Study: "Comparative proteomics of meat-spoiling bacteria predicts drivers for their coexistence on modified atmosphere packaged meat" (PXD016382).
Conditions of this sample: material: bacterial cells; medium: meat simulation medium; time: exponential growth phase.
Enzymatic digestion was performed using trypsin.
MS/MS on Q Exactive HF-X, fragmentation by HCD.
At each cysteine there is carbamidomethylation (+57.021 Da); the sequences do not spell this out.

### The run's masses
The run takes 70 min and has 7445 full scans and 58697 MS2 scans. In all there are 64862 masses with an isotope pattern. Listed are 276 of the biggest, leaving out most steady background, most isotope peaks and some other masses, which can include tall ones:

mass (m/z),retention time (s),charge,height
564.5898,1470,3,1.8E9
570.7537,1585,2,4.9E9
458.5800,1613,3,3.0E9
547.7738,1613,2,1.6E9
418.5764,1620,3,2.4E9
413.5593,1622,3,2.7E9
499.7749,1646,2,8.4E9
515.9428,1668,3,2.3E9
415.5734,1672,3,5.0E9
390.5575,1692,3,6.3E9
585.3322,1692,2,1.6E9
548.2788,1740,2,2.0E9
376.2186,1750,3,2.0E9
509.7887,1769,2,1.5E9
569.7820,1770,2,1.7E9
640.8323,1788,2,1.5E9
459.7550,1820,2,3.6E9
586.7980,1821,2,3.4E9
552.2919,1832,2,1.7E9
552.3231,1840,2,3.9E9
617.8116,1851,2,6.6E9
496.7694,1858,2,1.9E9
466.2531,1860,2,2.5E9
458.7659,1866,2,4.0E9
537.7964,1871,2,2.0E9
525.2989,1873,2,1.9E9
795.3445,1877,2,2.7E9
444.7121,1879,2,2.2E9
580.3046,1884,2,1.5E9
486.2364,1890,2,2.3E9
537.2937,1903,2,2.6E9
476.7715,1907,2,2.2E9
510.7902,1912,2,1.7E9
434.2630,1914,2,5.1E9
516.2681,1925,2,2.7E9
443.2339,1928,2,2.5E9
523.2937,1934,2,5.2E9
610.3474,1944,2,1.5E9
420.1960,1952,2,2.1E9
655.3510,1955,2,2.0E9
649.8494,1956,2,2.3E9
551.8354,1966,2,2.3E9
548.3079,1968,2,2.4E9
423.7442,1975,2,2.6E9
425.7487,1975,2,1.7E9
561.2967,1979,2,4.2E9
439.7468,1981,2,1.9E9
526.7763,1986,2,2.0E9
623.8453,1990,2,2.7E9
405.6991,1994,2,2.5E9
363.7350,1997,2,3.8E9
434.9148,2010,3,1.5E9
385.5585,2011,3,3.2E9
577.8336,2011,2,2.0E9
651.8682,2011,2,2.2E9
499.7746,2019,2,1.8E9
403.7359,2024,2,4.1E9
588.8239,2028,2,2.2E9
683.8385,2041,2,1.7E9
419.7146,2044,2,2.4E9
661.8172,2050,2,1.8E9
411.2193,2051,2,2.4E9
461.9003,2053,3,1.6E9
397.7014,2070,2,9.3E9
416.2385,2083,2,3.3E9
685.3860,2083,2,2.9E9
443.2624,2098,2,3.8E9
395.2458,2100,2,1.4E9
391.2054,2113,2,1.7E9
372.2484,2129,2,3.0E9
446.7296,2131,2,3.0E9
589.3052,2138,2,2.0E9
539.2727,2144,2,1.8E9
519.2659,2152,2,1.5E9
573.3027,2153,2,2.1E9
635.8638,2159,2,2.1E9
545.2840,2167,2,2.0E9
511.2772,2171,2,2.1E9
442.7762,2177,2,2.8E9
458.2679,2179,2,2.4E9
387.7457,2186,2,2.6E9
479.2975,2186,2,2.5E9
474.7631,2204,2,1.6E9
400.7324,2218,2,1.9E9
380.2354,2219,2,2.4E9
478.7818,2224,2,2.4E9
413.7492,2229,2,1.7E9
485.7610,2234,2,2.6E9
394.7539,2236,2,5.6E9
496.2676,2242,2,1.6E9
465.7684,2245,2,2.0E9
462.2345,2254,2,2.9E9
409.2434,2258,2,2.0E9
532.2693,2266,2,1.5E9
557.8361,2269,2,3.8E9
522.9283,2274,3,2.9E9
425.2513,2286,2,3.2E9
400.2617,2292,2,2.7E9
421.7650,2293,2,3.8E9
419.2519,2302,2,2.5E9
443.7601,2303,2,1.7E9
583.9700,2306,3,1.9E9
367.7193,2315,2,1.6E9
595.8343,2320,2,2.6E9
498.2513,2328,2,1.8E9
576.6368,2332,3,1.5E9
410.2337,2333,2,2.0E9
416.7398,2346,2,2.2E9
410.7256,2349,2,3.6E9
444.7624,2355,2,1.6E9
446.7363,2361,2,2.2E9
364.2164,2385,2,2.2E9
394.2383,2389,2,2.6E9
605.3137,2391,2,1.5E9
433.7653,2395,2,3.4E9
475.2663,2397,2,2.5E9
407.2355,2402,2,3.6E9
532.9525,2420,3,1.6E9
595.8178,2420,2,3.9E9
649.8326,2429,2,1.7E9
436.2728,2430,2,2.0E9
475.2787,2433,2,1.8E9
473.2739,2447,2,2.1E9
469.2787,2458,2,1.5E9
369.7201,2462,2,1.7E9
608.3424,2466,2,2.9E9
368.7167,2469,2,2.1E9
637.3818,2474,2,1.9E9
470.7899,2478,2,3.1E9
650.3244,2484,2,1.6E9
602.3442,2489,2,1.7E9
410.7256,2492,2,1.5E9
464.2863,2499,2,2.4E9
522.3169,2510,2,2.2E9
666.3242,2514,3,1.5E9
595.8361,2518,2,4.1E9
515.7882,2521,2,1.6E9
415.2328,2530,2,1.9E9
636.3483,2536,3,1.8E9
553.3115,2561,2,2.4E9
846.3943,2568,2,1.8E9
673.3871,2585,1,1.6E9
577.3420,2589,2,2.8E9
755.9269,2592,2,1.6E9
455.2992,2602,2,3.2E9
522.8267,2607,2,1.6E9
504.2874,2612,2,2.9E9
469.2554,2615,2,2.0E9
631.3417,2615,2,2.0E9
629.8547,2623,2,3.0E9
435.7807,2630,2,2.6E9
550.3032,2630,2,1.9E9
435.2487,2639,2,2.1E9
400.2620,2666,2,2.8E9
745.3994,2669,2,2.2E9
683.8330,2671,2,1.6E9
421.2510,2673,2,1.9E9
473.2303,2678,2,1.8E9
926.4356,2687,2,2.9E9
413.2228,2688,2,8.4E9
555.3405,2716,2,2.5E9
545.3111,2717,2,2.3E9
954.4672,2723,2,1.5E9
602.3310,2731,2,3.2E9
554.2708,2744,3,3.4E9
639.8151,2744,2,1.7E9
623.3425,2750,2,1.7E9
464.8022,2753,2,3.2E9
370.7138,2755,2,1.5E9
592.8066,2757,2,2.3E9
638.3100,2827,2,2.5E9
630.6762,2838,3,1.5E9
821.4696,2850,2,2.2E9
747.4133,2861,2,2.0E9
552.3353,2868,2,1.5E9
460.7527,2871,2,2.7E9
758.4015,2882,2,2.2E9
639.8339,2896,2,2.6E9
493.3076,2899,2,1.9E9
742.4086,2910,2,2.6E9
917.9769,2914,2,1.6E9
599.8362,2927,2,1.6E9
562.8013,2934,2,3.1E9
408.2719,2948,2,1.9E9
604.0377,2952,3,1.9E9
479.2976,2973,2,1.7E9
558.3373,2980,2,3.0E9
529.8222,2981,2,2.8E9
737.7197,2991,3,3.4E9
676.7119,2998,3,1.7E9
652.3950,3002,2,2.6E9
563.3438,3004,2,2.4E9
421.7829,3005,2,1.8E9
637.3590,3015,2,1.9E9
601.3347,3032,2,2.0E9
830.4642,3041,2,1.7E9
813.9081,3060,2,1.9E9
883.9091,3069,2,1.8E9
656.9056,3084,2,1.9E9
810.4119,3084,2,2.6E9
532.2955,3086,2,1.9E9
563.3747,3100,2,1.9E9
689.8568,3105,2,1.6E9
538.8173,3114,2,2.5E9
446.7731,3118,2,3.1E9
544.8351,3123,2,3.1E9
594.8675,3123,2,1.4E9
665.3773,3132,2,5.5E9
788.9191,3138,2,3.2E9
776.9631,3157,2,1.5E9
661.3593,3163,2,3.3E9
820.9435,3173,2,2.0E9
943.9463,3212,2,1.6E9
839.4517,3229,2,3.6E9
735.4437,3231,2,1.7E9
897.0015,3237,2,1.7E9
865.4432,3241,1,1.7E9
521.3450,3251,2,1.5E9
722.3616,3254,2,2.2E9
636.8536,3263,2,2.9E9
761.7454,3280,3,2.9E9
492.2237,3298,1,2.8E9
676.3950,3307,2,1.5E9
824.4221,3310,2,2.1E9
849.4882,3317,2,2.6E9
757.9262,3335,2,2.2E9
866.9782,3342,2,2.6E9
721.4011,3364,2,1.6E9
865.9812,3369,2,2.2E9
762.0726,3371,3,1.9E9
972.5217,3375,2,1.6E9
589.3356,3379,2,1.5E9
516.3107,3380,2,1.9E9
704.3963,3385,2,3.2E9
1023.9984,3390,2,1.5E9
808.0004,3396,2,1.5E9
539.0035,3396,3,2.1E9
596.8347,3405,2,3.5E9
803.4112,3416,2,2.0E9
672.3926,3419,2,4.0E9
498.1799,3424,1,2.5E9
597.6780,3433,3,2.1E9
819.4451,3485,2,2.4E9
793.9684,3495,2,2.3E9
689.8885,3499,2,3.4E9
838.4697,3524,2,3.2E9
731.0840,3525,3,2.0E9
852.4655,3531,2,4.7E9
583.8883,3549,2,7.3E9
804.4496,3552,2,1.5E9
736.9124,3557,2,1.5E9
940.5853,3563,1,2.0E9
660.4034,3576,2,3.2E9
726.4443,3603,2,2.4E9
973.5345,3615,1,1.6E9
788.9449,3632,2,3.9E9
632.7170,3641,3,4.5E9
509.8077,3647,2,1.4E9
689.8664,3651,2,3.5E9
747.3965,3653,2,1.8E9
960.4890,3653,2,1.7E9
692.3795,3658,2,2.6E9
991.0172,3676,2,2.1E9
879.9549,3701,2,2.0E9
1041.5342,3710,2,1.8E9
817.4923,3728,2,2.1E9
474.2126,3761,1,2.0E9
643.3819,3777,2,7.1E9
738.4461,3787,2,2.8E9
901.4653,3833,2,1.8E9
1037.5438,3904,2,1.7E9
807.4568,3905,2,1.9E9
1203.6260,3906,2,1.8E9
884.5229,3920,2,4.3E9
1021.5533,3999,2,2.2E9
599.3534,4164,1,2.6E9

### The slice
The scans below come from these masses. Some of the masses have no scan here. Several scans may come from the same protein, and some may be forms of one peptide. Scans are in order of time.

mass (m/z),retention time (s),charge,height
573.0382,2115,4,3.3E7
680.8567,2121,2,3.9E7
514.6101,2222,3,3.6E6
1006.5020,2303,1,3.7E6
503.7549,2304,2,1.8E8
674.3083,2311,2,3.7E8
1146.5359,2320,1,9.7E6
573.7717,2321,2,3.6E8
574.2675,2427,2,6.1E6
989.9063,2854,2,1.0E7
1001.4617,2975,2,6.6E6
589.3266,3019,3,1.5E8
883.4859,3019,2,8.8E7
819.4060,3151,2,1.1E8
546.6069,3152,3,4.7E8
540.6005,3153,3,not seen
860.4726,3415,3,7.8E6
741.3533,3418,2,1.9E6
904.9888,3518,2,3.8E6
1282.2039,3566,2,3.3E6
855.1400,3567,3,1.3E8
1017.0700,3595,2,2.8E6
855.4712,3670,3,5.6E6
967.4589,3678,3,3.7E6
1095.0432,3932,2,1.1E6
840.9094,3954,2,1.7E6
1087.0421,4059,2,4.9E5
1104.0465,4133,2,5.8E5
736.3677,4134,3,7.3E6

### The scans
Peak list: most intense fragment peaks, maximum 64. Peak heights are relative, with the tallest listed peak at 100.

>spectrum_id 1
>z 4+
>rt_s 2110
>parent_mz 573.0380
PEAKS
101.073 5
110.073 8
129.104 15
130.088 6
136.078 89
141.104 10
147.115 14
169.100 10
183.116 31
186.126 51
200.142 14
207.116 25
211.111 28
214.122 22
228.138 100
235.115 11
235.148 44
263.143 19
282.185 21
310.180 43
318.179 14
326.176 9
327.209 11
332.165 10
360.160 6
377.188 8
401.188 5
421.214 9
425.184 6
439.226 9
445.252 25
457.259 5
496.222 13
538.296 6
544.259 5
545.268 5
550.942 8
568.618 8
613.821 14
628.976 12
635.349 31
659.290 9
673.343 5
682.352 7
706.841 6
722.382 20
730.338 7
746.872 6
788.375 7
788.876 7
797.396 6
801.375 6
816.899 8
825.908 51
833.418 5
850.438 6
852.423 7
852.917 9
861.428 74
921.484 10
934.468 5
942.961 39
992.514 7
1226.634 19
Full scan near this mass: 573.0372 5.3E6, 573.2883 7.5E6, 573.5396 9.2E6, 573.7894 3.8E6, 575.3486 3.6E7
Rank 1: GLQPFGGIRM[Oxidation]SEQAAESYGFK
Reliability: low, 45%
Assigned peaks: 147.115 -> y1, 730.338 -> y6, 801.375 -> y7, 401.188 -> y7++, 816.899 -> y14++, 130.088 -> y1-NH3, 136.078 -> imm(Y)

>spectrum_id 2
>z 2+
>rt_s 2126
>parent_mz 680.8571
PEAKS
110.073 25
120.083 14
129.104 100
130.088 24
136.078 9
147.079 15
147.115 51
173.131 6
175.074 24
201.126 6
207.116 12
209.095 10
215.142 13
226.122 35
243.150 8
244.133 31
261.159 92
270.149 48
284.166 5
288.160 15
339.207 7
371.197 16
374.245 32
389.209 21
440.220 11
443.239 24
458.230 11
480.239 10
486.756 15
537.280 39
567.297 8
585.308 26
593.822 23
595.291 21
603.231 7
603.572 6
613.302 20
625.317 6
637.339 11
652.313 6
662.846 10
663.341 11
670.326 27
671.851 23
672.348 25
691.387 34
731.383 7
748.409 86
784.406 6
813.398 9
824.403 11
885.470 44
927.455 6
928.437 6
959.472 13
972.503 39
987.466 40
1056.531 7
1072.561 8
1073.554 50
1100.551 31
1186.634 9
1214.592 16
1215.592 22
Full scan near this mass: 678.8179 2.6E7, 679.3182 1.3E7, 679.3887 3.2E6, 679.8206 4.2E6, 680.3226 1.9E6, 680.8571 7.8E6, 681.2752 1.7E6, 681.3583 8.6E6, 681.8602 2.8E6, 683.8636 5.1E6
Rank 1: SSITSHGPGYLNK
Reliability: very high, 99%
Assigned peaks: 147.115 -> y1, 261.159 -> y2, 374.245 -> y3, 691.387 -> y6, 748.409 -> y7, 885.470 -> y8, 443.239 -> y8++, 972.503 -> y9, 486.756 -> y9++, 1073.554 -> y10, 537.280 -> y10++, 1186.634 -> y11, 593.822 -> y11++, 637.339 -> y12++, 175.074 -> b2, 288.160 -> b3, 389.209 -> b4, 613.302 -> b6, 670.326 -> b7, 824.403 -> b9, 987.466 -> b10, 1100.551 -> b11, 1214.592 -> b12, 129.104 -> y1-H2O, 130.088 -> y1-NH3, 243.150 -> y2-H2O, 244.133 -> y2-NH3, 731.383 -> y7-NH3, 1056.531 -> y10-NH3, 585.308 -> y11-NH3++, 270.149 -> b3-H2O, 371.197 -> b4-H2O, 458.230 -> b5-H2O, 595.291 -> b6-H2O, 652.313 -> b7-H2O, 147.079 -> a2, 959.472 -> a10, 1072.561 -> a11, 671.851 -> precursor-H2O++, 672.348 -> precursor-NH3++, 173.131 -> SI-CO internal, 201.126 -> SI internal, 215.142 -> IT internal, 110.073 -> imm(H), 136.078 -> imm(Y), 1215.592 -> b12 13C

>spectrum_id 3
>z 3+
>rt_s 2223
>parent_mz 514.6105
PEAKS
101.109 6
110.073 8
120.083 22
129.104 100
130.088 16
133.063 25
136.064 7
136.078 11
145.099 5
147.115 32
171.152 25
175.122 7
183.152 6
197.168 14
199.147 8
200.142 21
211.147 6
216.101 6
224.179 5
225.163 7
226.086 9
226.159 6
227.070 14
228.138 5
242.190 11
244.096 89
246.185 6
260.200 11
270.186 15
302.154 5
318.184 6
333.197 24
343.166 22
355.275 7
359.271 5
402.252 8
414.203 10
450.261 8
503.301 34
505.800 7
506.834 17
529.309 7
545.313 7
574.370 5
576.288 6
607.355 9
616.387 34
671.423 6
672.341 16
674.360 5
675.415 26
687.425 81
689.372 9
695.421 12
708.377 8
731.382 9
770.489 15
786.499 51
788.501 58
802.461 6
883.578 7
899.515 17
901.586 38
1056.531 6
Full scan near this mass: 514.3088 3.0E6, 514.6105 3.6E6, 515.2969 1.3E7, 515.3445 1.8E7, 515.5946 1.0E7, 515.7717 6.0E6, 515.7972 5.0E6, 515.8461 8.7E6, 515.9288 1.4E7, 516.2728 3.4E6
Rank 1: VVSSITSHGPGYLN[Ammonia-loss]K
Reliability: very low, 35%
Assigned peaks: 147.115 -> y1, 674.360 -> y6, 731.382 -> y7, 1056.531 -> y10, 672.341 -> y13++, 199.147 -> b2, 129.104 -> y1-H2O, 130.088 -> y1-NH3, 171.152 -> a2, 101.109 -> imm(K), 110.073 -> imm(H), 136.078 -> imm(Y)

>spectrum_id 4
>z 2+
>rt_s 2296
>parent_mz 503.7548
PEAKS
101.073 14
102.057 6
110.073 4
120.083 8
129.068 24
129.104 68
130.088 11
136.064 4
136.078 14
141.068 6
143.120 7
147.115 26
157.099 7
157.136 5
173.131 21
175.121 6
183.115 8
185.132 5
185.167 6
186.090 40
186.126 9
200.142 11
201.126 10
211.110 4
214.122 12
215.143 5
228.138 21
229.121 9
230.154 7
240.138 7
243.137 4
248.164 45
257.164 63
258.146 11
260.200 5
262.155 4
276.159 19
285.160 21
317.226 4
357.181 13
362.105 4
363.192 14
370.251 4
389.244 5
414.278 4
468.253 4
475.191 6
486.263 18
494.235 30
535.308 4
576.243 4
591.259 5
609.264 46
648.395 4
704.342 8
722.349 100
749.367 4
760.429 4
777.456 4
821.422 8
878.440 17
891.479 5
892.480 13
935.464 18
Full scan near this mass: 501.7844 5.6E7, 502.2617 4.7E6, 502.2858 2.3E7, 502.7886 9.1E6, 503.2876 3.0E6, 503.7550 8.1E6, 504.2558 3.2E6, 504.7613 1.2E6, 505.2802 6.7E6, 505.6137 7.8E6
Rank 1: AGGVLDMDTK
Reliability: very high, 99%
Assigned peaks: 147.115 -> y1, 248.164 -> y2, 363.192 -> y3, 494.235 -> y4, 609.264 -> y5, 722.349 -> y6, 821.422 -> y7, 878.440 -> y8, 935.464 -> y9, 129.068 -> b2, 186.090 -> b3, 285.160 -> b4, 129.104 -> y1-H2O, 130.088 -> y1-NH3, 230.154 -> y2-H2O, 591.259 -> y5-H2O, 704.342 -> y6-H2O, 101.073 -> a2, 257.164 -> a4, 157.099 -> GV internal, 201.126 -> LD-CO internal, 214.122 -> GGV internal, 229.121 -> LD internal, 362.105 -> DMD internal, 475.191 -> LDMD internal

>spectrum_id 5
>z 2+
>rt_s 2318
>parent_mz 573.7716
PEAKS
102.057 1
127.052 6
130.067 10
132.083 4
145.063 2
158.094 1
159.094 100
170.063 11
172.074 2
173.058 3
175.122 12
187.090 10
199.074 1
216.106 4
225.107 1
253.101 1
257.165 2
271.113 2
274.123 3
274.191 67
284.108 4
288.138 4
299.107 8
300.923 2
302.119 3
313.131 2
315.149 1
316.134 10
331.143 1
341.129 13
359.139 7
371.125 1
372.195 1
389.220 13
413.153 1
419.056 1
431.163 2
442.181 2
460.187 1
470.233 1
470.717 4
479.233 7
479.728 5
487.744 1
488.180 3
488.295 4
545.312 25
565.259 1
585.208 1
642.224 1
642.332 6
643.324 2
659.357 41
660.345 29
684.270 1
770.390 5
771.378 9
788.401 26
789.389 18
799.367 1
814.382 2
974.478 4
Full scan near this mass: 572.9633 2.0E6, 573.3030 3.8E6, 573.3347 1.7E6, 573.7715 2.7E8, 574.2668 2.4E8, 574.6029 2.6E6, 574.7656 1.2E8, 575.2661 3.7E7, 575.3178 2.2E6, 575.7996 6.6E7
Rank 1: GDWENGVDVR
Reliability: very high, 99%
Assigned peaks: 175.122 -> y1, 274.191 -> y2, 389.220 -> y3, 488.295 -> y4, 545.312 -> y5, 659.357 -> y6, 788.401 -> y7, 974.478 -> y8, 487.744 -> y8++, 173.058 -> b2, 359.139 -> b3, 488.180 -> b4, 158.094 -> y1-NH3, 257.165 -> y2-NH3, 372.195 -> y3-NH3, 642.332 -> y6-NH3, 770.390 -> y7-H2O, 771.378 -> y7-NH3, 479.233 -> y8-NH3++, 341.129 -> b3-H2O, 585.208 -> b5-NH3, 642.224 -> b6-NH3, 145.063 -> a2, 331.143 -> a3, 460.187 -> a4, 565.259 -> precursor-NH3++, 172.074 -> NG internal, 274.123 -> DW-CO internal, 288.138 -> WE-CO internal, 302.119 -> DW internal, 316.134 -> WE internal, 413.153 -> DWE-H2O internal, 431.163 -> DWE internal, 102.057 -> imm(E), 159.094 -> imm(W)

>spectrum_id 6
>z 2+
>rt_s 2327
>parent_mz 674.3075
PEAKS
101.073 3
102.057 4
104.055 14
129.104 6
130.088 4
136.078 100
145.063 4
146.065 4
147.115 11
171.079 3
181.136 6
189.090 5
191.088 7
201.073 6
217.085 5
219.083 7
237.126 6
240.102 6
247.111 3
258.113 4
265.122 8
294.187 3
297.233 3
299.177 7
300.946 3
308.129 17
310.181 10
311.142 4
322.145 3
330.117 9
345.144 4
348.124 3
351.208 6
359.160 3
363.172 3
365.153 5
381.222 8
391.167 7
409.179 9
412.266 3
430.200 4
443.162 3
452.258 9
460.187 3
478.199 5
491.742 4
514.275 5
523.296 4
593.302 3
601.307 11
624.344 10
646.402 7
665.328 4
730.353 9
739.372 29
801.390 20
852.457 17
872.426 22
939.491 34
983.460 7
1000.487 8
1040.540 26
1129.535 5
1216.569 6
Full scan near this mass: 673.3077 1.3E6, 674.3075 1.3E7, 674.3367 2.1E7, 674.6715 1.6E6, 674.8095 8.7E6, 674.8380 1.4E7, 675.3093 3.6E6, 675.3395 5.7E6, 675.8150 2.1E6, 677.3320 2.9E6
Rank 1: MSEQAAESYGFK
Reliability: very high, 99%
Assigned peaks: 147.115 -> y1, 294.187 -> y2, 351.208 -> y3, 514.275 -> y4, 601.307 -> y5, 730.353 -> y6, 801.390 -> y7, 872.426 -> y8, 1000.487 -> y9, 1129.535 -> y10, 1216.569 -> y11, 219.083 -> b2, 348.124 -> b3, 129.104 -> y1-H2O, 130.088 -> y1-NH3, 983.460 -> y9-NH3, 491.742 -> y9-H2O++, 201.073 -> b2-H2O, 330.117 -> b3-H2O, 191.088 -> a2, 189.090 -> SE-CO internal, 217.085 -> SE internal, 240.102 -> EQ-H2O internal, 258.113 -> EQ internal, 308.129 -> SYG internal, 345.144 -> SEQ internal, 359.160 -> AAES internal, 101.073 -> imm(Q), 102.057 -> imm(E), 104.055 -> imm(M), 136.078 -> imm(Y)

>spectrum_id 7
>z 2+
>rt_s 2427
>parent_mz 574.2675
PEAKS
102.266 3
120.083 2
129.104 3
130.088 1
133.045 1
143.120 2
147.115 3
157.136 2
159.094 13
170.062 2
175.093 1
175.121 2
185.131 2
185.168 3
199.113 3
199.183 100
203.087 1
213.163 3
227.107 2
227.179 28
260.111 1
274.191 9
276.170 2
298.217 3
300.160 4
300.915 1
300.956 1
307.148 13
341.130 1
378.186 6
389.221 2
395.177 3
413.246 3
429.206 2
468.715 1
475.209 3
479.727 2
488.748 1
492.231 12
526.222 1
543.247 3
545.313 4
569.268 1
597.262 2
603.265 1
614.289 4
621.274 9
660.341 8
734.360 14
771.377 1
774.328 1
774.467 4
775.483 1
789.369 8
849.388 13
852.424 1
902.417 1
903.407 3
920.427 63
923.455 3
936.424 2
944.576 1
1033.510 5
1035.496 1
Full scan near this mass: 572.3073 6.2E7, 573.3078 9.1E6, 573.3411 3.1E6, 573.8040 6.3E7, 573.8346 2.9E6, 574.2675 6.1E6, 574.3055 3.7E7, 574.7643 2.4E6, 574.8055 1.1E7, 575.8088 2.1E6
Relative to scan 5, this peptide measures about 0.99 Da heavier. Shared peaks include that scan's y1, y2, y3 and y5. Shifted by that mass: scan 5's y6 to 660.341.
Rank 1: GDWEN[Deamidated]GVDVR
Reliability: high, 85%
Assigned peaks: 175.121 -> y1, 274.191 -> y2, 389.221 -> y3, 545.313 -> y5, 660.341 -> y6, 771.377 -> y7-H2O, 479.727 -> y8-NH3++, 341.130 -> b3-H2O, 159.094 -> imm(W)

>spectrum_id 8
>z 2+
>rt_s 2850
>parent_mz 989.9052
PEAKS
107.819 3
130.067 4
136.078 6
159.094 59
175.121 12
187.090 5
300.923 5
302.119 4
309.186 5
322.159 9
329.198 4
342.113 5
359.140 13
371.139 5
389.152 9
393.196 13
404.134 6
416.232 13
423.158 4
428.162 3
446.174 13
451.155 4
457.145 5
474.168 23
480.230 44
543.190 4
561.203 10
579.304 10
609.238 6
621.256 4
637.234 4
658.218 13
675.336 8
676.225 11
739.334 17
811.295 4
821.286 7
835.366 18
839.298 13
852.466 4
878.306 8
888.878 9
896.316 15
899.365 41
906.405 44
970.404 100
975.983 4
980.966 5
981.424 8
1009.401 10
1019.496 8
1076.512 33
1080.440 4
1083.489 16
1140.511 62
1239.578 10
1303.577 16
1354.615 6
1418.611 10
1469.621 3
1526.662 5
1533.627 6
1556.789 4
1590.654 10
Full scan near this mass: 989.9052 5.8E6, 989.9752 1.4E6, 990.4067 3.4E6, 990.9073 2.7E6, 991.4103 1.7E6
Rank 1: SDWGDDYGIACCVSAM[Oxidation]R
Reliability: very high, 99%
Assigned peaks: 175.121 -> y1, 322.159 -> y2, 393.196 -> y3, 480.230 -> y4, 579.304 -> y5, 739.334 -> y6, 899.365 -> y7, 970.404 -> y8, 1083.489 -> y9, 1140.511 -> y10, 1303.577 -> y11, 1418.611 -> y12, 1533.627 -> y13, 1590.654 -> y14, 888.878 -> y15++, 389.152 -> b3, 446.174 -> b4, 561.203 -> b5, 676.225 -> b6, 839.298 -> b7, 896.316 -> b8, 1009.401 -> b9, 1080.440 -> b10, 329.198 -> y3-CH4SO, 416.232 -> y4-CH4SO, 675.336 -> y6-CH4SO, 835.366 -> y7-CH4SO, 906.405 -> y8-CH4SO, 1019.496 -> y9-CH4SO, 1076.512 -> y10-CH4SO, 1239.578 -> y11-CH4SO, 1526.662 -> y14-CH4SO, 371.139 -> b3-H2O, 428.162 -> b4-H2O, 543.190 -> b5-H2O, 658.218 -> b6-H2O, 821.286 -> b7-H2O, 878.306 -> b8-H2O, 811.295 -> a7, 302.119 -> DW internal, 359.140 -> DWG internal, 451.155 -> GDDY internal, 474.168 -> DWGD internal, 136.078 -> imm(Y), 159.094 -> imm(W)

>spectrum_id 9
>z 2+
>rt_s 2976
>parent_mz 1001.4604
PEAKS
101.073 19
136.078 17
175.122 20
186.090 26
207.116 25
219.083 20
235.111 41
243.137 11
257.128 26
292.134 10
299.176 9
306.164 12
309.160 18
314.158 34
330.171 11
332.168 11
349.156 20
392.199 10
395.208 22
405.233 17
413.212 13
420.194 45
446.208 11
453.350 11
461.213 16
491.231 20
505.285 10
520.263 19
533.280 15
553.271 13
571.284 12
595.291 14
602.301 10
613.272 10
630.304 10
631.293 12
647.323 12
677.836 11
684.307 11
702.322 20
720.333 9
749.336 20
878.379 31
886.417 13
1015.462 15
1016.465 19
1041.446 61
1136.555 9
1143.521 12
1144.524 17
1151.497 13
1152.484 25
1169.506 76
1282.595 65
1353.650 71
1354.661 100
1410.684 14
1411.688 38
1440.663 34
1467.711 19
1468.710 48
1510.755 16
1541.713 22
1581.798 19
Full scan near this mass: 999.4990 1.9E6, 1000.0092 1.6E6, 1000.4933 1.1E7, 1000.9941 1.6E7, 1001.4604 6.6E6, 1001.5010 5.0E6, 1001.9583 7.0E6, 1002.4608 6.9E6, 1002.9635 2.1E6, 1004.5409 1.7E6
Rank 1: MSIETSAIQYENDDVMR
Reliability: very high, 99%
Assigned peaks: 175.122 -> y1, 306.164 -> y2, 405.233 -> y3, 520.263 -> y4, 749.336 -> y6, 878.379 -> y7, 1041.446 -> y8, 1169.506 -> y9, 1282.595 -> y10, 1440.663 -> y12, 1541.713 -> y13, 219.083 -> b2, 332.168 -> b3, 461.213 -> b4, 720.333 -> b7, 1151.497 -> y9-H2O, 1152.484 -> y9-NH3, 314.158 -> b3-H2O, 702.322 -> b7-H2O, 330.171 -> SIE internal, 101.073 -> imm(Q), 136.078 -> imm(Y)

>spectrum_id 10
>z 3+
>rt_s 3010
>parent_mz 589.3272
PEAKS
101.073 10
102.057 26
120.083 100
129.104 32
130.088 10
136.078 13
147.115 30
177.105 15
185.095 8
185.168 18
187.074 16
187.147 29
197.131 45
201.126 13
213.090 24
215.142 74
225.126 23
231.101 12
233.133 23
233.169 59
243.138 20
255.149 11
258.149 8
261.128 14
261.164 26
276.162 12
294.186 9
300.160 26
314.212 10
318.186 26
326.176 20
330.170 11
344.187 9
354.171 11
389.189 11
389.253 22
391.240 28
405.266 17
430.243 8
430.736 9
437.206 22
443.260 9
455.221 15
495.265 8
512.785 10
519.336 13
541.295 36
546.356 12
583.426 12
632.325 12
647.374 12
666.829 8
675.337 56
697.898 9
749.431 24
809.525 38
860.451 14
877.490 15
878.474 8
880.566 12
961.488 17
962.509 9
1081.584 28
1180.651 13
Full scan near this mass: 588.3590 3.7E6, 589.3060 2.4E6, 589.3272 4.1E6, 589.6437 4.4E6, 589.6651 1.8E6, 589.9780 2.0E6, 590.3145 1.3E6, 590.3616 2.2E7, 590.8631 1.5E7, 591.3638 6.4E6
Rank 1: ELETIVGFQTEKPFK
Reliability: very high, 99%
Assigned peaks: 147.115 -> y1, 294.186 -> y2, 391.240 -> y3, 519.336 -> y4, 749.431 -> y6, 877.490 -> y7, 512.785 -> y8++, 1081.584 -> y9, 541.295 -> y9++, 1180.651 -> y10, 647.374 -> y11++, 697.898 -> y12++, 243.138 -> b2, 129.104 -> y1-H2O, 130.088 -> y1-NH3, 430.243 -> y7-H2O++, 430.736 -> y7-NH3++, 225.126 -> b2-H2O, 354.171 -> b3-H2O, 455.221 -> b4-H2O, 102.057 -> a1, 215.142 -> a2, 344.187 -> a3, 213.090 -> ET-H2O internal, 231.101 -> ET internal, 258.149 -> EK internal, 314.212 -> TIV internal, 443.260 -> ETIV internal, 101.073 -> imm(Q), 120.083 -> imm(F)

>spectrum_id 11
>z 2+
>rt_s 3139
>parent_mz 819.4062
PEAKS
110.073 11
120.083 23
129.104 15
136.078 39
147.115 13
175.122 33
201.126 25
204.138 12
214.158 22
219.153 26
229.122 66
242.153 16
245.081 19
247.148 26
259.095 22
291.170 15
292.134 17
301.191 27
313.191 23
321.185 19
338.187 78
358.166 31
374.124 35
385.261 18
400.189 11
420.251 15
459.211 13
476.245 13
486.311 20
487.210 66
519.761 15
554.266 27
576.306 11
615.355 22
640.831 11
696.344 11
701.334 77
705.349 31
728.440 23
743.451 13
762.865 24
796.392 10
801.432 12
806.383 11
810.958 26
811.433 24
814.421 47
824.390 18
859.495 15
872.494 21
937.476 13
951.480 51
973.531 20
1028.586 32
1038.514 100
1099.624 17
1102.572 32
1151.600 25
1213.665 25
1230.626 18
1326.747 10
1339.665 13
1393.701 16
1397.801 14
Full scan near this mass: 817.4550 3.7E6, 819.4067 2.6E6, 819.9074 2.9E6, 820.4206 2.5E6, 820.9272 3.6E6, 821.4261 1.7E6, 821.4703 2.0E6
Rank 1: IDEEISHIFSEYR
Reliability: very high, 99%
Assigned peaks: 175.122 -> y1, 338.187 -> y2, 554.266 -> y4, 701.334 -> y5, 814.421 -> y6, 951.480 -> y7, 476.245 -> y7++, 1038.514 -> y8, 519.761 -> y8++, 1151.600 -> y9, 576.306 -> y9++, 640.831 -> y10++, 705.349 -> y11++, 762.865 -> y12++, 229.122 -> b2, 358.166 -> b3, 487.210 -> b4, 824.390 -> b7, 937.476 -> b8, 696.344 -> y11-H2O++, 806.383 -> b7-H2O, 201.126 -> a2, 796.392 -> a7, 245.081 -> DE internal, 259.095 -> EE internal, 374.124 -> DEE internal, 110.073 -> imm(H), 120.083 -> imm(F), 136.078 -> imm(Y)

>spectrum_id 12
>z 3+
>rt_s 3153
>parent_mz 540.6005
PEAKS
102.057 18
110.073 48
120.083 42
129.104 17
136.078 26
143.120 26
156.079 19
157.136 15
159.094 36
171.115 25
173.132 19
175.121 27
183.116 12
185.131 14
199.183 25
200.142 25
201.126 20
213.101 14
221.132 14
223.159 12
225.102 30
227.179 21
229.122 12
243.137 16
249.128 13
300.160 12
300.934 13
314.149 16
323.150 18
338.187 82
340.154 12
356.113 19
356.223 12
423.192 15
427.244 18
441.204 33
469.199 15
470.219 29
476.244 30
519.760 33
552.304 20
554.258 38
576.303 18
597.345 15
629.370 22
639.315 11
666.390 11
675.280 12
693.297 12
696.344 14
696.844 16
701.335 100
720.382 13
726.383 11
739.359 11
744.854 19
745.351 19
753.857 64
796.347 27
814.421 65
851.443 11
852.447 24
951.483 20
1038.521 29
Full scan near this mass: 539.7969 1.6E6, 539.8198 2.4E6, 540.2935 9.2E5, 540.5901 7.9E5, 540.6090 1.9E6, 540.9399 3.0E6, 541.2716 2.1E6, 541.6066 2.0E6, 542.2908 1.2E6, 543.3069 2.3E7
Compared with scan 11, this peptide measures about 18.02 Da lighter. Shared peaks include that scan's y2, y5, y6, y7, y7++, y8, y8++ and y9++. Moved by the same mass, divided by the ion's charge: scan 11's b3 to 340.154, b4 to 469.199, y11++ to 696.344, y12++ to 753.857.
Rank 1: IDE[Dehydrated]EISHIFSEYR
Reliability: moderate, 65%
Runners-up: IDEE[Dehydrated]ISHIFSEYR (very low, 20%)
Assigned peaks for the first candidate: 175.121 -> y1, 338.187 -> y2, 701.335 -> y5, 814.421 -> y6, 951.483 -> y7, 476.244 -> y7++, 1038.521 -> y8, 519.760 -> y8++, 576.303 -> y9++, 696.344 -> y11++, 753.857 -> y12++, 229.122 -> b2, 340.154 -> b3, 469.199 -> b4, 744.854 -> y12-H2O++, 745.351 -> y12-NH3++, 201.126 -> a2, 441.204 -> a4, 225.102 -> SH internal, 243.137 -> EI internal, 356.113 -> DE[Dehydrated]E internal, 102.057 -> imm(E), 110.073 -> imm(H), 120.083 -> imm(F), 136.078 -> imm(Y), 696.844 -> y11++ 13C

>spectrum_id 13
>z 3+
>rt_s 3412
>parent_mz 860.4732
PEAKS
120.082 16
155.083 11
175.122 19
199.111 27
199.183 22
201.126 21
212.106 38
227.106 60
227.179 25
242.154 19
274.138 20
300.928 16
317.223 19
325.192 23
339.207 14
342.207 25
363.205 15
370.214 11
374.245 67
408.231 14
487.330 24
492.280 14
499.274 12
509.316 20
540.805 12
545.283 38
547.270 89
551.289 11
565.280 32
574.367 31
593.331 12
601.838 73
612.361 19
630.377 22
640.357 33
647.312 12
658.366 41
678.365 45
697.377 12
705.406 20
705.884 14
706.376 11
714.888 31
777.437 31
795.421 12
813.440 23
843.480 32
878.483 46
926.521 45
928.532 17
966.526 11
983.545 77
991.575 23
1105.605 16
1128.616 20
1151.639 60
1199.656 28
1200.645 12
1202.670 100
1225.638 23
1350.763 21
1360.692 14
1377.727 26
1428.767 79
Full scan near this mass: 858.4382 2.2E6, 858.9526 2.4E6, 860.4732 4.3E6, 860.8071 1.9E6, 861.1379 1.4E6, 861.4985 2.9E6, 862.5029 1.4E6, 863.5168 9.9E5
Rank 1: FLHTLSNLGPAPEPNLTVLW[Oxidation]STR
Reliability: high, 90%
Assigned peaks: 175.122 -> y1, 363.205 -> y3, 565.280 -> y4, 678.365 -> y5, 777.437 -> y6, 878.483 -> y7, 991.575 -> y8, 1105.605 -> y9, 1202.670 -> y10, 601.838 -> y10++, 1428.767 -> y12, 714.888 -> y12++, 499.274 -> b4, 612.361 -> b5, 813.440 -> b7, 926.521 -> b8, 983.545 -> b9, 492.280 -> b9++, 540.805 -> b10++, 1151.639 -> b11, 1377.727 -> b13, 547.270 -> y4-H2O, 274.138 -> y4-H2O++, 593.331 -> y10-NH3++, 705.884 -> y12-H2O++, 706.376 -> y12-NH3++, 795.421 -> b7-H2O, 966.526 -> b9-NH3, 155.083 -> GP internal, 199.111 -> PE-CO internal, 201.126 -> LS internal, 212.106 -> PN internal, 227.106 -> PE internal, 325.192 -> PNL internal, 339.207 -> LGPA internal, 551.289 -> PEPNL internal, 120.082 -> imm(F)

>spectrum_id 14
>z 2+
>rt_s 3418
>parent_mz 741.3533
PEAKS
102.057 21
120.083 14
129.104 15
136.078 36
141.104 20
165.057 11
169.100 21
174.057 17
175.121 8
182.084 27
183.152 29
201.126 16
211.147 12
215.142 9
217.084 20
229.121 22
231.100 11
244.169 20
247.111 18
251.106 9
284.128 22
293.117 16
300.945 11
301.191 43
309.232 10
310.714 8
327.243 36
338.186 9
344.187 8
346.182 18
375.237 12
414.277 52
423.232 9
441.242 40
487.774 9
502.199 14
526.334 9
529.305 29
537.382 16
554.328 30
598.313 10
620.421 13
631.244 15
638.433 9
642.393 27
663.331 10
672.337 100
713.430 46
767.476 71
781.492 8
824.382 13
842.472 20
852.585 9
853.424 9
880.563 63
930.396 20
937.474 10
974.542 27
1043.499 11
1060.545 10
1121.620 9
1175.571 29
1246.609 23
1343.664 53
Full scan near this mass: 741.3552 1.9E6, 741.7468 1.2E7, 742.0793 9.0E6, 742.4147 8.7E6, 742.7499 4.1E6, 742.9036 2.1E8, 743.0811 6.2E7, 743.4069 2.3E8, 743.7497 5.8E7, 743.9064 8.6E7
Rank 1: IDEEISHIFSEY
Reliability: low, 45%
Assigned peaks: 182.084 -> y1, 229.121 -> b2, 824.382 -> b7, 937.474 -> b8, 293.117 -> y2-H2O, 201.126 -> a2, 120.083 -> imm(F), 136.078 -> imm(Y)

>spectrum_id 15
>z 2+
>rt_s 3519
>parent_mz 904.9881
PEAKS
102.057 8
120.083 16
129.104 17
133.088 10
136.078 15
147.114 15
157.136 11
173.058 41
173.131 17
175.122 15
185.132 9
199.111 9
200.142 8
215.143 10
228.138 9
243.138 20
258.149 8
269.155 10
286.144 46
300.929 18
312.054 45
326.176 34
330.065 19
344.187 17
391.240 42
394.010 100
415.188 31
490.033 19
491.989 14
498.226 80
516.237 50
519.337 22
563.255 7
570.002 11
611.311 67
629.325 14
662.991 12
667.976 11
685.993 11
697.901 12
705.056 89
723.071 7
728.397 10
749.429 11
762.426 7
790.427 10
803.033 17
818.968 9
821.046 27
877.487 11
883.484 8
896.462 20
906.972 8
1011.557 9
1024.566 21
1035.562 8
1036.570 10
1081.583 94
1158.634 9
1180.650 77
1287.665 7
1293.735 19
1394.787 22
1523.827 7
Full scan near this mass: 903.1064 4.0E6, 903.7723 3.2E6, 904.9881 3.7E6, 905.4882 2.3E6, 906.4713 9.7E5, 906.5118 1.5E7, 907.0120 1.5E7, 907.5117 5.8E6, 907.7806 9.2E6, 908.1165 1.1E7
Compared with scan 10, the neutral mass is about 43.00 Da heavier. Recurring here: scan 10's y1, y3, y4, y6, y7, y9, y10 and y12++. Moved by the same mass: scan 10's b2 to 286.144.
Rank 1: [Carbamyl]-ELETIVGFQTEKPFK
Reliability: high, 90%
Assigned peaks: 147.114 -> y1, 391.240 -> y3, 519.337 -> y4, 749.429 -> y6, 877.487 -> y7, 1024.566 -> y8, 1081.583 -> y9, 1180.650 -> y10, 1293.735 -> y11, 1394.787 -> y12, 697.901 -> y12++, 1523.827 -> y13, 762.426 -> y13++, 818.968 -> y14++, 173.058 -> b1, 286.144 -> b2, 415.188 -> b3, 516.237 -> b4, 629.325 -> b5, 728.397 -> b6, 129.104 -> y1-H2O, 498.226 -> b4-H2O, 611.311 -> b5-H2O, 258.149 -> a2, 215.143 -> TI internal, 243.138 -> LE internal, 326.176 -> LET-H2O internal, 344.187 -> LET internal, 102.057 -> imm(E), 120.083 -> imm(F)

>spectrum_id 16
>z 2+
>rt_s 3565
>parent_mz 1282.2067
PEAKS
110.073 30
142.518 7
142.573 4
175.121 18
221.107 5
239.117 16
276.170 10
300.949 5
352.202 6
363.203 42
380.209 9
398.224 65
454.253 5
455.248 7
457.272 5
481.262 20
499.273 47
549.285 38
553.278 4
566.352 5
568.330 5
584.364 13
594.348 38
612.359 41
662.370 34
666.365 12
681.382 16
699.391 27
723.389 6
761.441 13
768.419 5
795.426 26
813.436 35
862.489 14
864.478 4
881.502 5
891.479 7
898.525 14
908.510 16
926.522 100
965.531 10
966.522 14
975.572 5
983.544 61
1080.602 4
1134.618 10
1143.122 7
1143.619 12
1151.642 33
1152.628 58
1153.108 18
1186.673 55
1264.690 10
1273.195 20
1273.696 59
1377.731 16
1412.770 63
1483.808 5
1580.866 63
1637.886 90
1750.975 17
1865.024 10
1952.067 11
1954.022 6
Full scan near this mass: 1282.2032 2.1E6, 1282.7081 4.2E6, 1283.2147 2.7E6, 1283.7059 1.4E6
Against scan 13, the neutral mass is about 16.00 Da lighter. Shared peaks include scan 13's b5, b7, b8, b9, b11, b13, y1 and y3. Shifted by that mass: scan 13's y4 to 549.285, y5 to 662.370, y6 to 761.441, y7 to 862.489, y8 to 975.572.
Rank 1: FLHTLSNLGPAPEPNLTVLWSTR
Reliability: very high, 99%
Assigned peaks: 175.121 -> y1, 276.170 -> y2, 363.203 -> y3, 549.285 -> y4, 662.370 -> y5, 761.441 -> y6, 862.489 -> y7, 975.572 -> y8, 1186.673 -> y10, 1412.770 -> y12, 1483.808 -> y13, 1580.866 -> y14, 1637.886 -> y15, 1750.975 -> y16, 1865.024 -> y17, 398.224 -> b3, 499.273 -> b4, 612.359 -> b5, 699.391 -> b6, 813.436 -> b7, 926.522 -> b8, 983.544 -> b9, 1080.602 -> b10, 1151.642 -> b11, 1377.731 -> b13, 1143.122 -> y21-H2O++, 1143.619 -> y21-NH3++, 380.209 -> b3-H2O, 481.262 -> b4-H2O, 594.348 -> b5-H2O, 681.382 -> b6-H2O, 795.426 -> b7-H2O, 908.510 -> b8-H2O, 965.531 -> b9-H2O, 966.522 -> b9-NH3, 1134.618 -> b11-NH3, 584.364 -> a5, 898.525 -> a8, 1273.195 -> precursor-H2O++, 1273.696 -> precursor-NH3++, 221.107 -> HT-H2O internal, 239.117 -> HT internal, 352.202 -> LHT internal, 110.073 -> imm(H)

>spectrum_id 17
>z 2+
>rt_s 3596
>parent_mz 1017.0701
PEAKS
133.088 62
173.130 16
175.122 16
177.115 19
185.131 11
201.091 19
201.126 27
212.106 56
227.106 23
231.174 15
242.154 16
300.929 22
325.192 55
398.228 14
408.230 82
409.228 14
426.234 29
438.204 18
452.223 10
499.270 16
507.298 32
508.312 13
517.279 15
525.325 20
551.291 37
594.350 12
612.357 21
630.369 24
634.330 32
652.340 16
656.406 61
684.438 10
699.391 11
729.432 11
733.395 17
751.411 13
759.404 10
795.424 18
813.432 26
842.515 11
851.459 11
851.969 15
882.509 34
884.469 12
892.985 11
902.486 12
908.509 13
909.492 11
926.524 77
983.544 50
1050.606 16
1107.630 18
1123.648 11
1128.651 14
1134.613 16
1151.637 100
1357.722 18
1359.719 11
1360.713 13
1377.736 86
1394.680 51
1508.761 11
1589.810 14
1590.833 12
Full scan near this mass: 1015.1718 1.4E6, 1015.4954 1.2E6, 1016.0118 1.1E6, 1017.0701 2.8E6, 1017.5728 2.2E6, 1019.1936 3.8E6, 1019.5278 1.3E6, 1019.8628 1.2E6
Compared with scan 16, this peptide measures about 530.27 Da lighter. Shared peaks include that scan's b4, b5, b6, b7, b8, b9, b11 and b13. Moved by the same mass: that scan's y6 to 231.174 (y2 here), y10 to 656.406 (y6 here), y12 to 882.509 (y8 here), y14 to 1050.606 (y10 here), y15 to 1107.630 (y11 here).
Rank 1: FLHTLSNLGPAPEPNLTVL
Reliability: very high, 99%
Assigned peaks: 231.174 -> y2, 656.406 -> y6, 882.509 -> y8, 1050.606 -> y10, 1107.630 -> y11, 398.228 -> b3, 499.270 -> b4, 612.357 -> b5, 699.391 -> b6, 813.432 -> b7, 926.524 -> b8, 983.544 -> b9, 1151.637 -> b11, 1377.736 -> b13, 851.459 -> b16++, 594.350 -> b5-H2O, 795.424 -> b7-H2O, 908.509 -> b8-H2O, 909.492 -> b8-NH3, 1134.613 -> b11-NH3, 1359.719 -> b13-H2O, 1360.713 -> b13-NH3, 892.985 -> b17-H2O++, 1123.648 -> a11, 325.192 -> PNL internal, 438.204 -> PEPN internal, 551.291 -> PEPNL internal, 652.340 -> PEPNLT internal

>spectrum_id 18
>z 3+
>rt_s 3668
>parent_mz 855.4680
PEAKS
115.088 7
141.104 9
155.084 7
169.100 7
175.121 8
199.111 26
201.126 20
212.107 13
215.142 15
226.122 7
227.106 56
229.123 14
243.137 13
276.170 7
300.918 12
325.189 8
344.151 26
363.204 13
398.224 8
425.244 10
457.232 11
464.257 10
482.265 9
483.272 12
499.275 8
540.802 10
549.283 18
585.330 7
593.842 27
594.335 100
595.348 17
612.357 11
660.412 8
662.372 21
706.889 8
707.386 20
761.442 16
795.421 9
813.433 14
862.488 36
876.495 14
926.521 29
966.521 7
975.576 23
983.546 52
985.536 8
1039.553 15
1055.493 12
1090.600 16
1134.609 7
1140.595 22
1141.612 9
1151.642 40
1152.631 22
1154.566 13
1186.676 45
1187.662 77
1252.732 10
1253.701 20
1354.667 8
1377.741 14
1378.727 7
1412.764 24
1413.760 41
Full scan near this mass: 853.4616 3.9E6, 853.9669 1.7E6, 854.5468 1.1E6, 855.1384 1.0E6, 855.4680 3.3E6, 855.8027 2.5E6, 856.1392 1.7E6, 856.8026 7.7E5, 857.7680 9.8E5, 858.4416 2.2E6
Compared with scan 16, this peptide measures about 0.98 Da heavier. Shared peaks include that scan's y1, y2, y3, y4, y5, y6, y7 and y8. Moved by the same mass: that scan's y10 to 1187.662, y12 to 1413.760.
Rank 1: FLHTLSNLGPAPEPN[Deamidated]LTVLWSTR
Reliability: very high, 98%
Assigned peaks: 175.121 -> y1, 276.170 -> y2, 363.204 -> y3, 549.283 -> y4, 662.372 -> y5, 761.442 -> y6, 862.488 -> y7, 975.576 -> y8, 1090.600 -> y9, 1187.662 -> y10, 594.335 -> y10++, 1413.760 -> y12, 707.386 -> y12++, 876.495 -> y16++, 1152.631 -> y21++, 398.224 -> b3, 499.275 -> b4, 612.357 -> b5, 813.433 -> b7, 926.521 -> b8, 983.546 -> b9, 540.802 -> b10++, 1151.642 -> b11, 1377.741 -> b13, 585.330 -> y10-H2O++, 795.421 -> b7-H2O, 966.521 -> b9-NH3, 483.272 -> b9-H2O++, 1134.609 -> b11-NH3, 141.104 -> PA-CO internal, 155.084 -> GP internal, 169.100 -> PA internal, 199.111 -> PE-CO internal, 201.126 -> LS internal, 215.142 -> TL internal, 226.122 -> GPA internal, 227.106 -> PE internal, 229.123 -> N[Deamidated]L internal

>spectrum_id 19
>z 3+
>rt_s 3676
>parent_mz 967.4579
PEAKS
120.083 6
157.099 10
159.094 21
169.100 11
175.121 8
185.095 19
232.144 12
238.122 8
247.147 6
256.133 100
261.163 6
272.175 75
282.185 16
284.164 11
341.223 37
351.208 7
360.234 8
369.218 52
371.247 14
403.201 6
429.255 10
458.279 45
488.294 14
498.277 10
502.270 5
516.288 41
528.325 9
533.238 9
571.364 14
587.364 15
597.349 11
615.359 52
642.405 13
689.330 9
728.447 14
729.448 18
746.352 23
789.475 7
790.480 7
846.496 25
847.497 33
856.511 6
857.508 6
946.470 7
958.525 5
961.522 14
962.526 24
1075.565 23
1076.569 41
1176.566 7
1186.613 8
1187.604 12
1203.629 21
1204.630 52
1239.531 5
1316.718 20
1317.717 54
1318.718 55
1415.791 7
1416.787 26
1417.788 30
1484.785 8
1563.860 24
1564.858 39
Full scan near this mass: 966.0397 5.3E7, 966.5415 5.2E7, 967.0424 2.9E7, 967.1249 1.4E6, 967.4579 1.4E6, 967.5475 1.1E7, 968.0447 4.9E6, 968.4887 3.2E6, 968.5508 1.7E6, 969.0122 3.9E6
Rank 1: TPDYNELFSGDPTWVTESIGGVGEDGR picked at isotope +2
Reliability: high, 85%
Assigned peaks: 175.121 -> y1, 232.144 -> y2, 533.238 -> y5, 689.330 -> y7, 746.352 -> y8, 946.470 -> y10, 1176.566 -> y12, 1239.531 -> b11, 120.083 -> imm(F), 159.094 -> imm(W)

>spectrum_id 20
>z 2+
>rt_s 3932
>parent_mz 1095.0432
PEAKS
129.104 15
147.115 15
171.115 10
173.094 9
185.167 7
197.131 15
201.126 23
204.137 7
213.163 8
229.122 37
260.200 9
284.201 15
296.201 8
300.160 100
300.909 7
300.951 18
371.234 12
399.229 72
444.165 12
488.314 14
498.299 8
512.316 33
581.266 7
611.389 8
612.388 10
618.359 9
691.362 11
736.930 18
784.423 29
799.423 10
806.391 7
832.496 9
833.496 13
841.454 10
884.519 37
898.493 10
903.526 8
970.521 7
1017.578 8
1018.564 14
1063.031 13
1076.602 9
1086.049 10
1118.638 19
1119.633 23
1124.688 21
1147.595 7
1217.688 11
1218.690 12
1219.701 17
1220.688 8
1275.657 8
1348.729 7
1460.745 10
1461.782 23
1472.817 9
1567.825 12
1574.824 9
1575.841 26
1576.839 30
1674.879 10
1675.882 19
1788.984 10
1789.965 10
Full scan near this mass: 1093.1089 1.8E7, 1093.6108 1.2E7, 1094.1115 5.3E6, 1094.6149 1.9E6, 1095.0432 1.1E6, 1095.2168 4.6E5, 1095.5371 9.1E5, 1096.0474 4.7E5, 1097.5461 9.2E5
Rank 1: N[Ammonia-loss]GTLTEESVQEIVDHFIM[Oxidation]K
Reliability: very low, 35%
Assigned peaks: 147.115 -> y1, 691.362 -> y5, 806.391 -> y6, 1018.564 -> y8, 1147.595 -> y9, 1275.657 -> y10, 1461.782 -> y12, 129.104 -> y1-H2O, 581.266 -> b6-H2O, 1063.031 -> precursor-CH4SO++, 1086.049 -> precursor-H2O++

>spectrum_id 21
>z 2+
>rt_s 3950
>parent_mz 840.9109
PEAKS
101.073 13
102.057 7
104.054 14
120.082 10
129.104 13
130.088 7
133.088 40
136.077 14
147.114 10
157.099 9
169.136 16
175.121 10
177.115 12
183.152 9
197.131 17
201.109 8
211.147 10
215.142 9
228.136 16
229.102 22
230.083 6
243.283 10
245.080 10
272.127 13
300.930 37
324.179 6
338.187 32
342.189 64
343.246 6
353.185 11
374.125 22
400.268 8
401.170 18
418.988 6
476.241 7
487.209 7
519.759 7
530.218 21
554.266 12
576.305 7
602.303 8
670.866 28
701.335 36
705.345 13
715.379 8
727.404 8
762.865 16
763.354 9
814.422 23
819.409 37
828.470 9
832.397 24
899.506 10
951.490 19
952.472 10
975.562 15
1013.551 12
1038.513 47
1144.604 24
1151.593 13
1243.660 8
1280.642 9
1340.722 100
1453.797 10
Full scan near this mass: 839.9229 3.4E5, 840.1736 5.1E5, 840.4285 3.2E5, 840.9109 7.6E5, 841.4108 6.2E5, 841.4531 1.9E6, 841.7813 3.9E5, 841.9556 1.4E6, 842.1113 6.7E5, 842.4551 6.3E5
Relative to scan 11, this peptide measures about 43.01 Da heavier. Shared peaks include scan 11's y7, y7++, y8, y8++, y9, y9++, y11++ and y12++. Moved by the same mass: scan 11's b2 to 272.127, b3 to 401.170, b4 to 530.218.
Rank 1: [Carbamyl]-IDEEISHIFSEYR
Reliability: high, 85%
Assigned peaks: 175.121 -> y1, 338.187 -> y2, 554.266 -> y4, 701.335 -> y5, 814.422 -> y6, 951.490 -> y7, 476.241 -> y7++, 1038.513 -> y8, 519.759 -> y8++, 1151.593 -> y9, 576.305 -> y9++, 1280.642 -> y10, 705.345 -> y11++, 762.865 -> y12++, 157.099 -> b1, 272.127 -> b2, 401.170 -> b3, 530.218 -> b4, 129.104 -> a1, 832.397 -> precursor-NH3++, 374.125 -> DEE internal, 487.209 -> DEEI internal, 102.057 -> imm(E), 120.082 -> imm(F), 136.077 -> imm(Y)

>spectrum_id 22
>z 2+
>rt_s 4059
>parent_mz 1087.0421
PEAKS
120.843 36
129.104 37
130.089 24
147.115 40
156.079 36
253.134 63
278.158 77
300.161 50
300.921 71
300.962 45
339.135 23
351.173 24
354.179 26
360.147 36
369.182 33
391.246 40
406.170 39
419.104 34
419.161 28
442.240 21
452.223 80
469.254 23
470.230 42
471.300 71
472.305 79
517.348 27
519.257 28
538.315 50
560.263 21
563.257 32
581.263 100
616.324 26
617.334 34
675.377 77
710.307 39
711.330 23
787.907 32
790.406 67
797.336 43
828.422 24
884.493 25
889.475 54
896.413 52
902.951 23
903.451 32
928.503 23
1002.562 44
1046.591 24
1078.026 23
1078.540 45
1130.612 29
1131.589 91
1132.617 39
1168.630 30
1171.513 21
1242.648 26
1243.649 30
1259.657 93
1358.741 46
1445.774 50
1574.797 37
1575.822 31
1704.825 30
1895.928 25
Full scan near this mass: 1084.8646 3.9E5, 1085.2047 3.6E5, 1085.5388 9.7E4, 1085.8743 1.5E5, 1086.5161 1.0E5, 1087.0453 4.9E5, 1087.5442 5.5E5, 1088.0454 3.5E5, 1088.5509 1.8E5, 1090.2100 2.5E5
Rank 1: N[Ammonia-loss]GTLTEESVQEIVDHFIMK
Reliability: moderate, 70%
Assigned peaks: 147.115 -> y1, 278.158 -> y2, 391.246 -> y3, 538.315 -> y4, 675.377 -> y5, 790.406 -> y6, 889.475 -> y7, 1002.562 -> y8, 1131.589 -> y9, 1259.657 -> y10, 1358.741 -> y11, 1445.774 -> y12, 1574.797 -> y13, 787.907 -> y13++, 902.951 -> y15++, 369.182 -> b4, 470.230 -> b5, 1171.513 -> b11, 1895.928 -> b17, 129.104 -> y1-H2O, 130.089 -> y1-NH3, 1242.648 -> y10-NH3, 351.173 -> b4-H2O, 452.223 -> b5-H2O, 581.263 -> b6-H2O, 710.307 -> b7-H2O, 797.336 -> b8-H2O, 896.413 -> b9-H2O, 1078.026 -> precursor-H2O++, 1078.540 -> precursor-NH3++, 360.147 -> TEE internal, 903.451 -> y15++ 13C, 1243.649 -> y10-NH3 13C

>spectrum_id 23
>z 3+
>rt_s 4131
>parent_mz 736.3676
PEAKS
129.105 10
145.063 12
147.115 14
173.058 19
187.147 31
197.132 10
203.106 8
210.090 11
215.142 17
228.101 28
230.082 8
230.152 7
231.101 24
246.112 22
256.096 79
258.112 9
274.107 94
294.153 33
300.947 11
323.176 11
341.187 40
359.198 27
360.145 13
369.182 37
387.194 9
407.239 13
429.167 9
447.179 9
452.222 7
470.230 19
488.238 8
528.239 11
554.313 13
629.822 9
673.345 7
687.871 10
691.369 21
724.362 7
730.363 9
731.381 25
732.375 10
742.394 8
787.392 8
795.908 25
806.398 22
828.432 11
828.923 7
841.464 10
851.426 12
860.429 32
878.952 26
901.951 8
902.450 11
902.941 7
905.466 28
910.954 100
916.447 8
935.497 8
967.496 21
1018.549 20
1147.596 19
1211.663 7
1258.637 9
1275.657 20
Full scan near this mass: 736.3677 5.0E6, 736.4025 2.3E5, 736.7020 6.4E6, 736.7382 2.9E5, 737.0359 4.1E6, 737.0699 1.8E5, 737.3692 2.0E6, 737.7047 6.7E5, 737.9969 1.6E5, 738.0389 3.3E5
Rank 1: N[Deamidated]GTLTEESVQEIVDHFIM[Oxidation]K
Reliability: very high, 99%
Assigned peaks: 147.115 -> y1, 294.153 -> y2, 407.239 -> y3, 554.313 -> y4, 691.369 -> y5, 806.398 -> y6, 905.466 -> y7, 1018.549 -> y8, 1147.596 -> y9, 1275.657 -> y10, 687.871 -> y11++, 731.381 -> y12++, 795.908 -> y13++, 860.429 -> y14++, 910.954 -> y15++, 967.496 -> y16++, 173.058 -> b2, 274.107 -> b3, 387.194 -> b4, 488.238 -> b5, 129.105 -> y1-H2O, 230.152 -> y2-CH4SO, 742.394 -> y6-CH4SO, 841.464 -> y7-CH4SO, 1211.663 -> y10-CH4SO, 1258.637 -> y10-NH3, 629.822 -> y10-NH3++, 787.392 -> y13-NH3++, 828.432 -> y14-CH4SO++, 851.426 -> y14-H2O++, 878.952 -> y15-CH4SO++, 901.951 -> y15-H2O++, 935.497 -> y16-CH4SO++, 256.096 -> b3-H2O, 369.182 -> b4-H2O, 470.230 -> b5-H2O, 145.063 -> a2, 246.112 -> a3, 359.198 -> a4, 730.363 -> precursor-H2O+++, 187.147 -> TL-CO internal, 197.132 -> TL-H2O internal, 203.106 -> TE-CO internal, 215.142 -> TL internal, 231.101 -> TE internal, 258.112 -> QE internal, 360.145 -> TEE internal, 447.179 -> TEES internal, 902.450 -> y15-H2O++ 13C

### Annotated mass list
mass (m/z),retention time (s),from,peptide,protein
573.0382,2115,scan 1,GLQPFGGIRM[Oxidation]SEQAAESYGFK (only a guess),"pflB, if the peptide is right"
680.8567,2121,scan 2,SSITSHGPGYLNK,pflB
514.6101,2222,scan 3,VVSSITSHGPGYLN[Ammonia-loss]K (only a guess),"pflB, if the peptide is right"
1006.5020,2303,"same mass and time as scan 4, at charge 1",AGGVLDMDTK,pflB
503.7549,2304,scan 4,AGGVLDMDTK,pflB
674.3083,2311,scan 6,MSEQAAESYGFK,pflB
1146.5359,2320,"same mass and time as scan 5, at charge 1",GDWENGVDVR,pflB
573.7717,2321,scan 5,GDWENGVDVR,pflB
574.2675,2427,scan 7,GDWEN[Deamidated]GVDVR,pflB
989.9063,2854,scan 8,SDWGDDYGIACCVSAM[Oxidation]R,pflB
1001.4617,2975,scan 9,MSIETSAIQYENDDVMR,pflB
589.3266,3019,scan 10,ELETIVGFQTEKPFK,pflB
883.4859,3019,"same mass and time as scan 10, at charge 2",ELETIVGFQTEKPFK,pflB
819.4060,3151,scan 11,IDEEISHIFSEYR,pflB
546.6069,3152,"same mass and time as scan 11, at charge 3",IDEEISHIFSEYR,pflB
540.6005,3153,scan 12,IDE[Dehydrated]EISHIFSEYR (site uncertain),pflB
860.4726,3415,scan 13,FLHTLSNLGPAPEPNLTVLW[Oxidation]STR,pflB
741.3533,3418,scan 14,IDEEISHIFSEY (only a guess),"pflB, if the peptide is right"
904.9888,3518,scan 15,[Carbamyl]-ELETIVGFQTEKPFK,pflB
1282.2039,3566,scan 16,FLHTLSNLGPAPEPNLTVLWSTR,pflB
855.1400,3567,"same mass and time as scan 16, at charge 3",FLHTLSNLGPAPEPNLTVLWSTR,pflB
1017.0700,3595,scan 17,FLHTLSNLGPAPEPNLTVL,pflB
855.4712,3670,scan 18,FLHTLSNLGPAPEPN[Deamidated]LTVLWSTR,pflB
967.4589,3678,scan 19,TPDYNELFSGDPTWVTESIGGVGEDGR picked at isotope +2,pflB
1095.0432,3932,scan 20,N[Ammonia-loss]GTLTEESVQEIVDHFIM[Oxidation]K (only a guess),"pflB, if the peptide is right"
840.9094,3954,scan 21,[Carbamyl]-IDEEISHIFSEYR,pflB
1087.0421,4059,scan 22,N[Ammonia-loss]GTLTEESVQEIVDHFIMK (uncertain),"pflB, if the peptide is right"
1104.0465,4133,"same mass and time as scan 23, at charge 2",N[Deamidated]GTLTEESVQEIVDHFIM[Oxidation]K,pflB
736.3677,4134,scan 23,N[Deamidated]GTLTEESVQEIVDHFIM[Oxidation]K,pflB

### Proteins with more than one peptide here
- Scans 2, 4, 5, 6, 7, 8, 9, 10, 11, 12, 13, 15, 16, 17, 18, 19, 21 and 23: 12 peptides of Formate acetyltransferase (pflB, A0A2X0QM41). These scans cover residues 23-32, 73-82, 85-112, 123-147, 295-313, 322-348, 358-380 and 392-425 of its 755 residues. Scans 1, 3, 14, 20 and 22 may belong here too.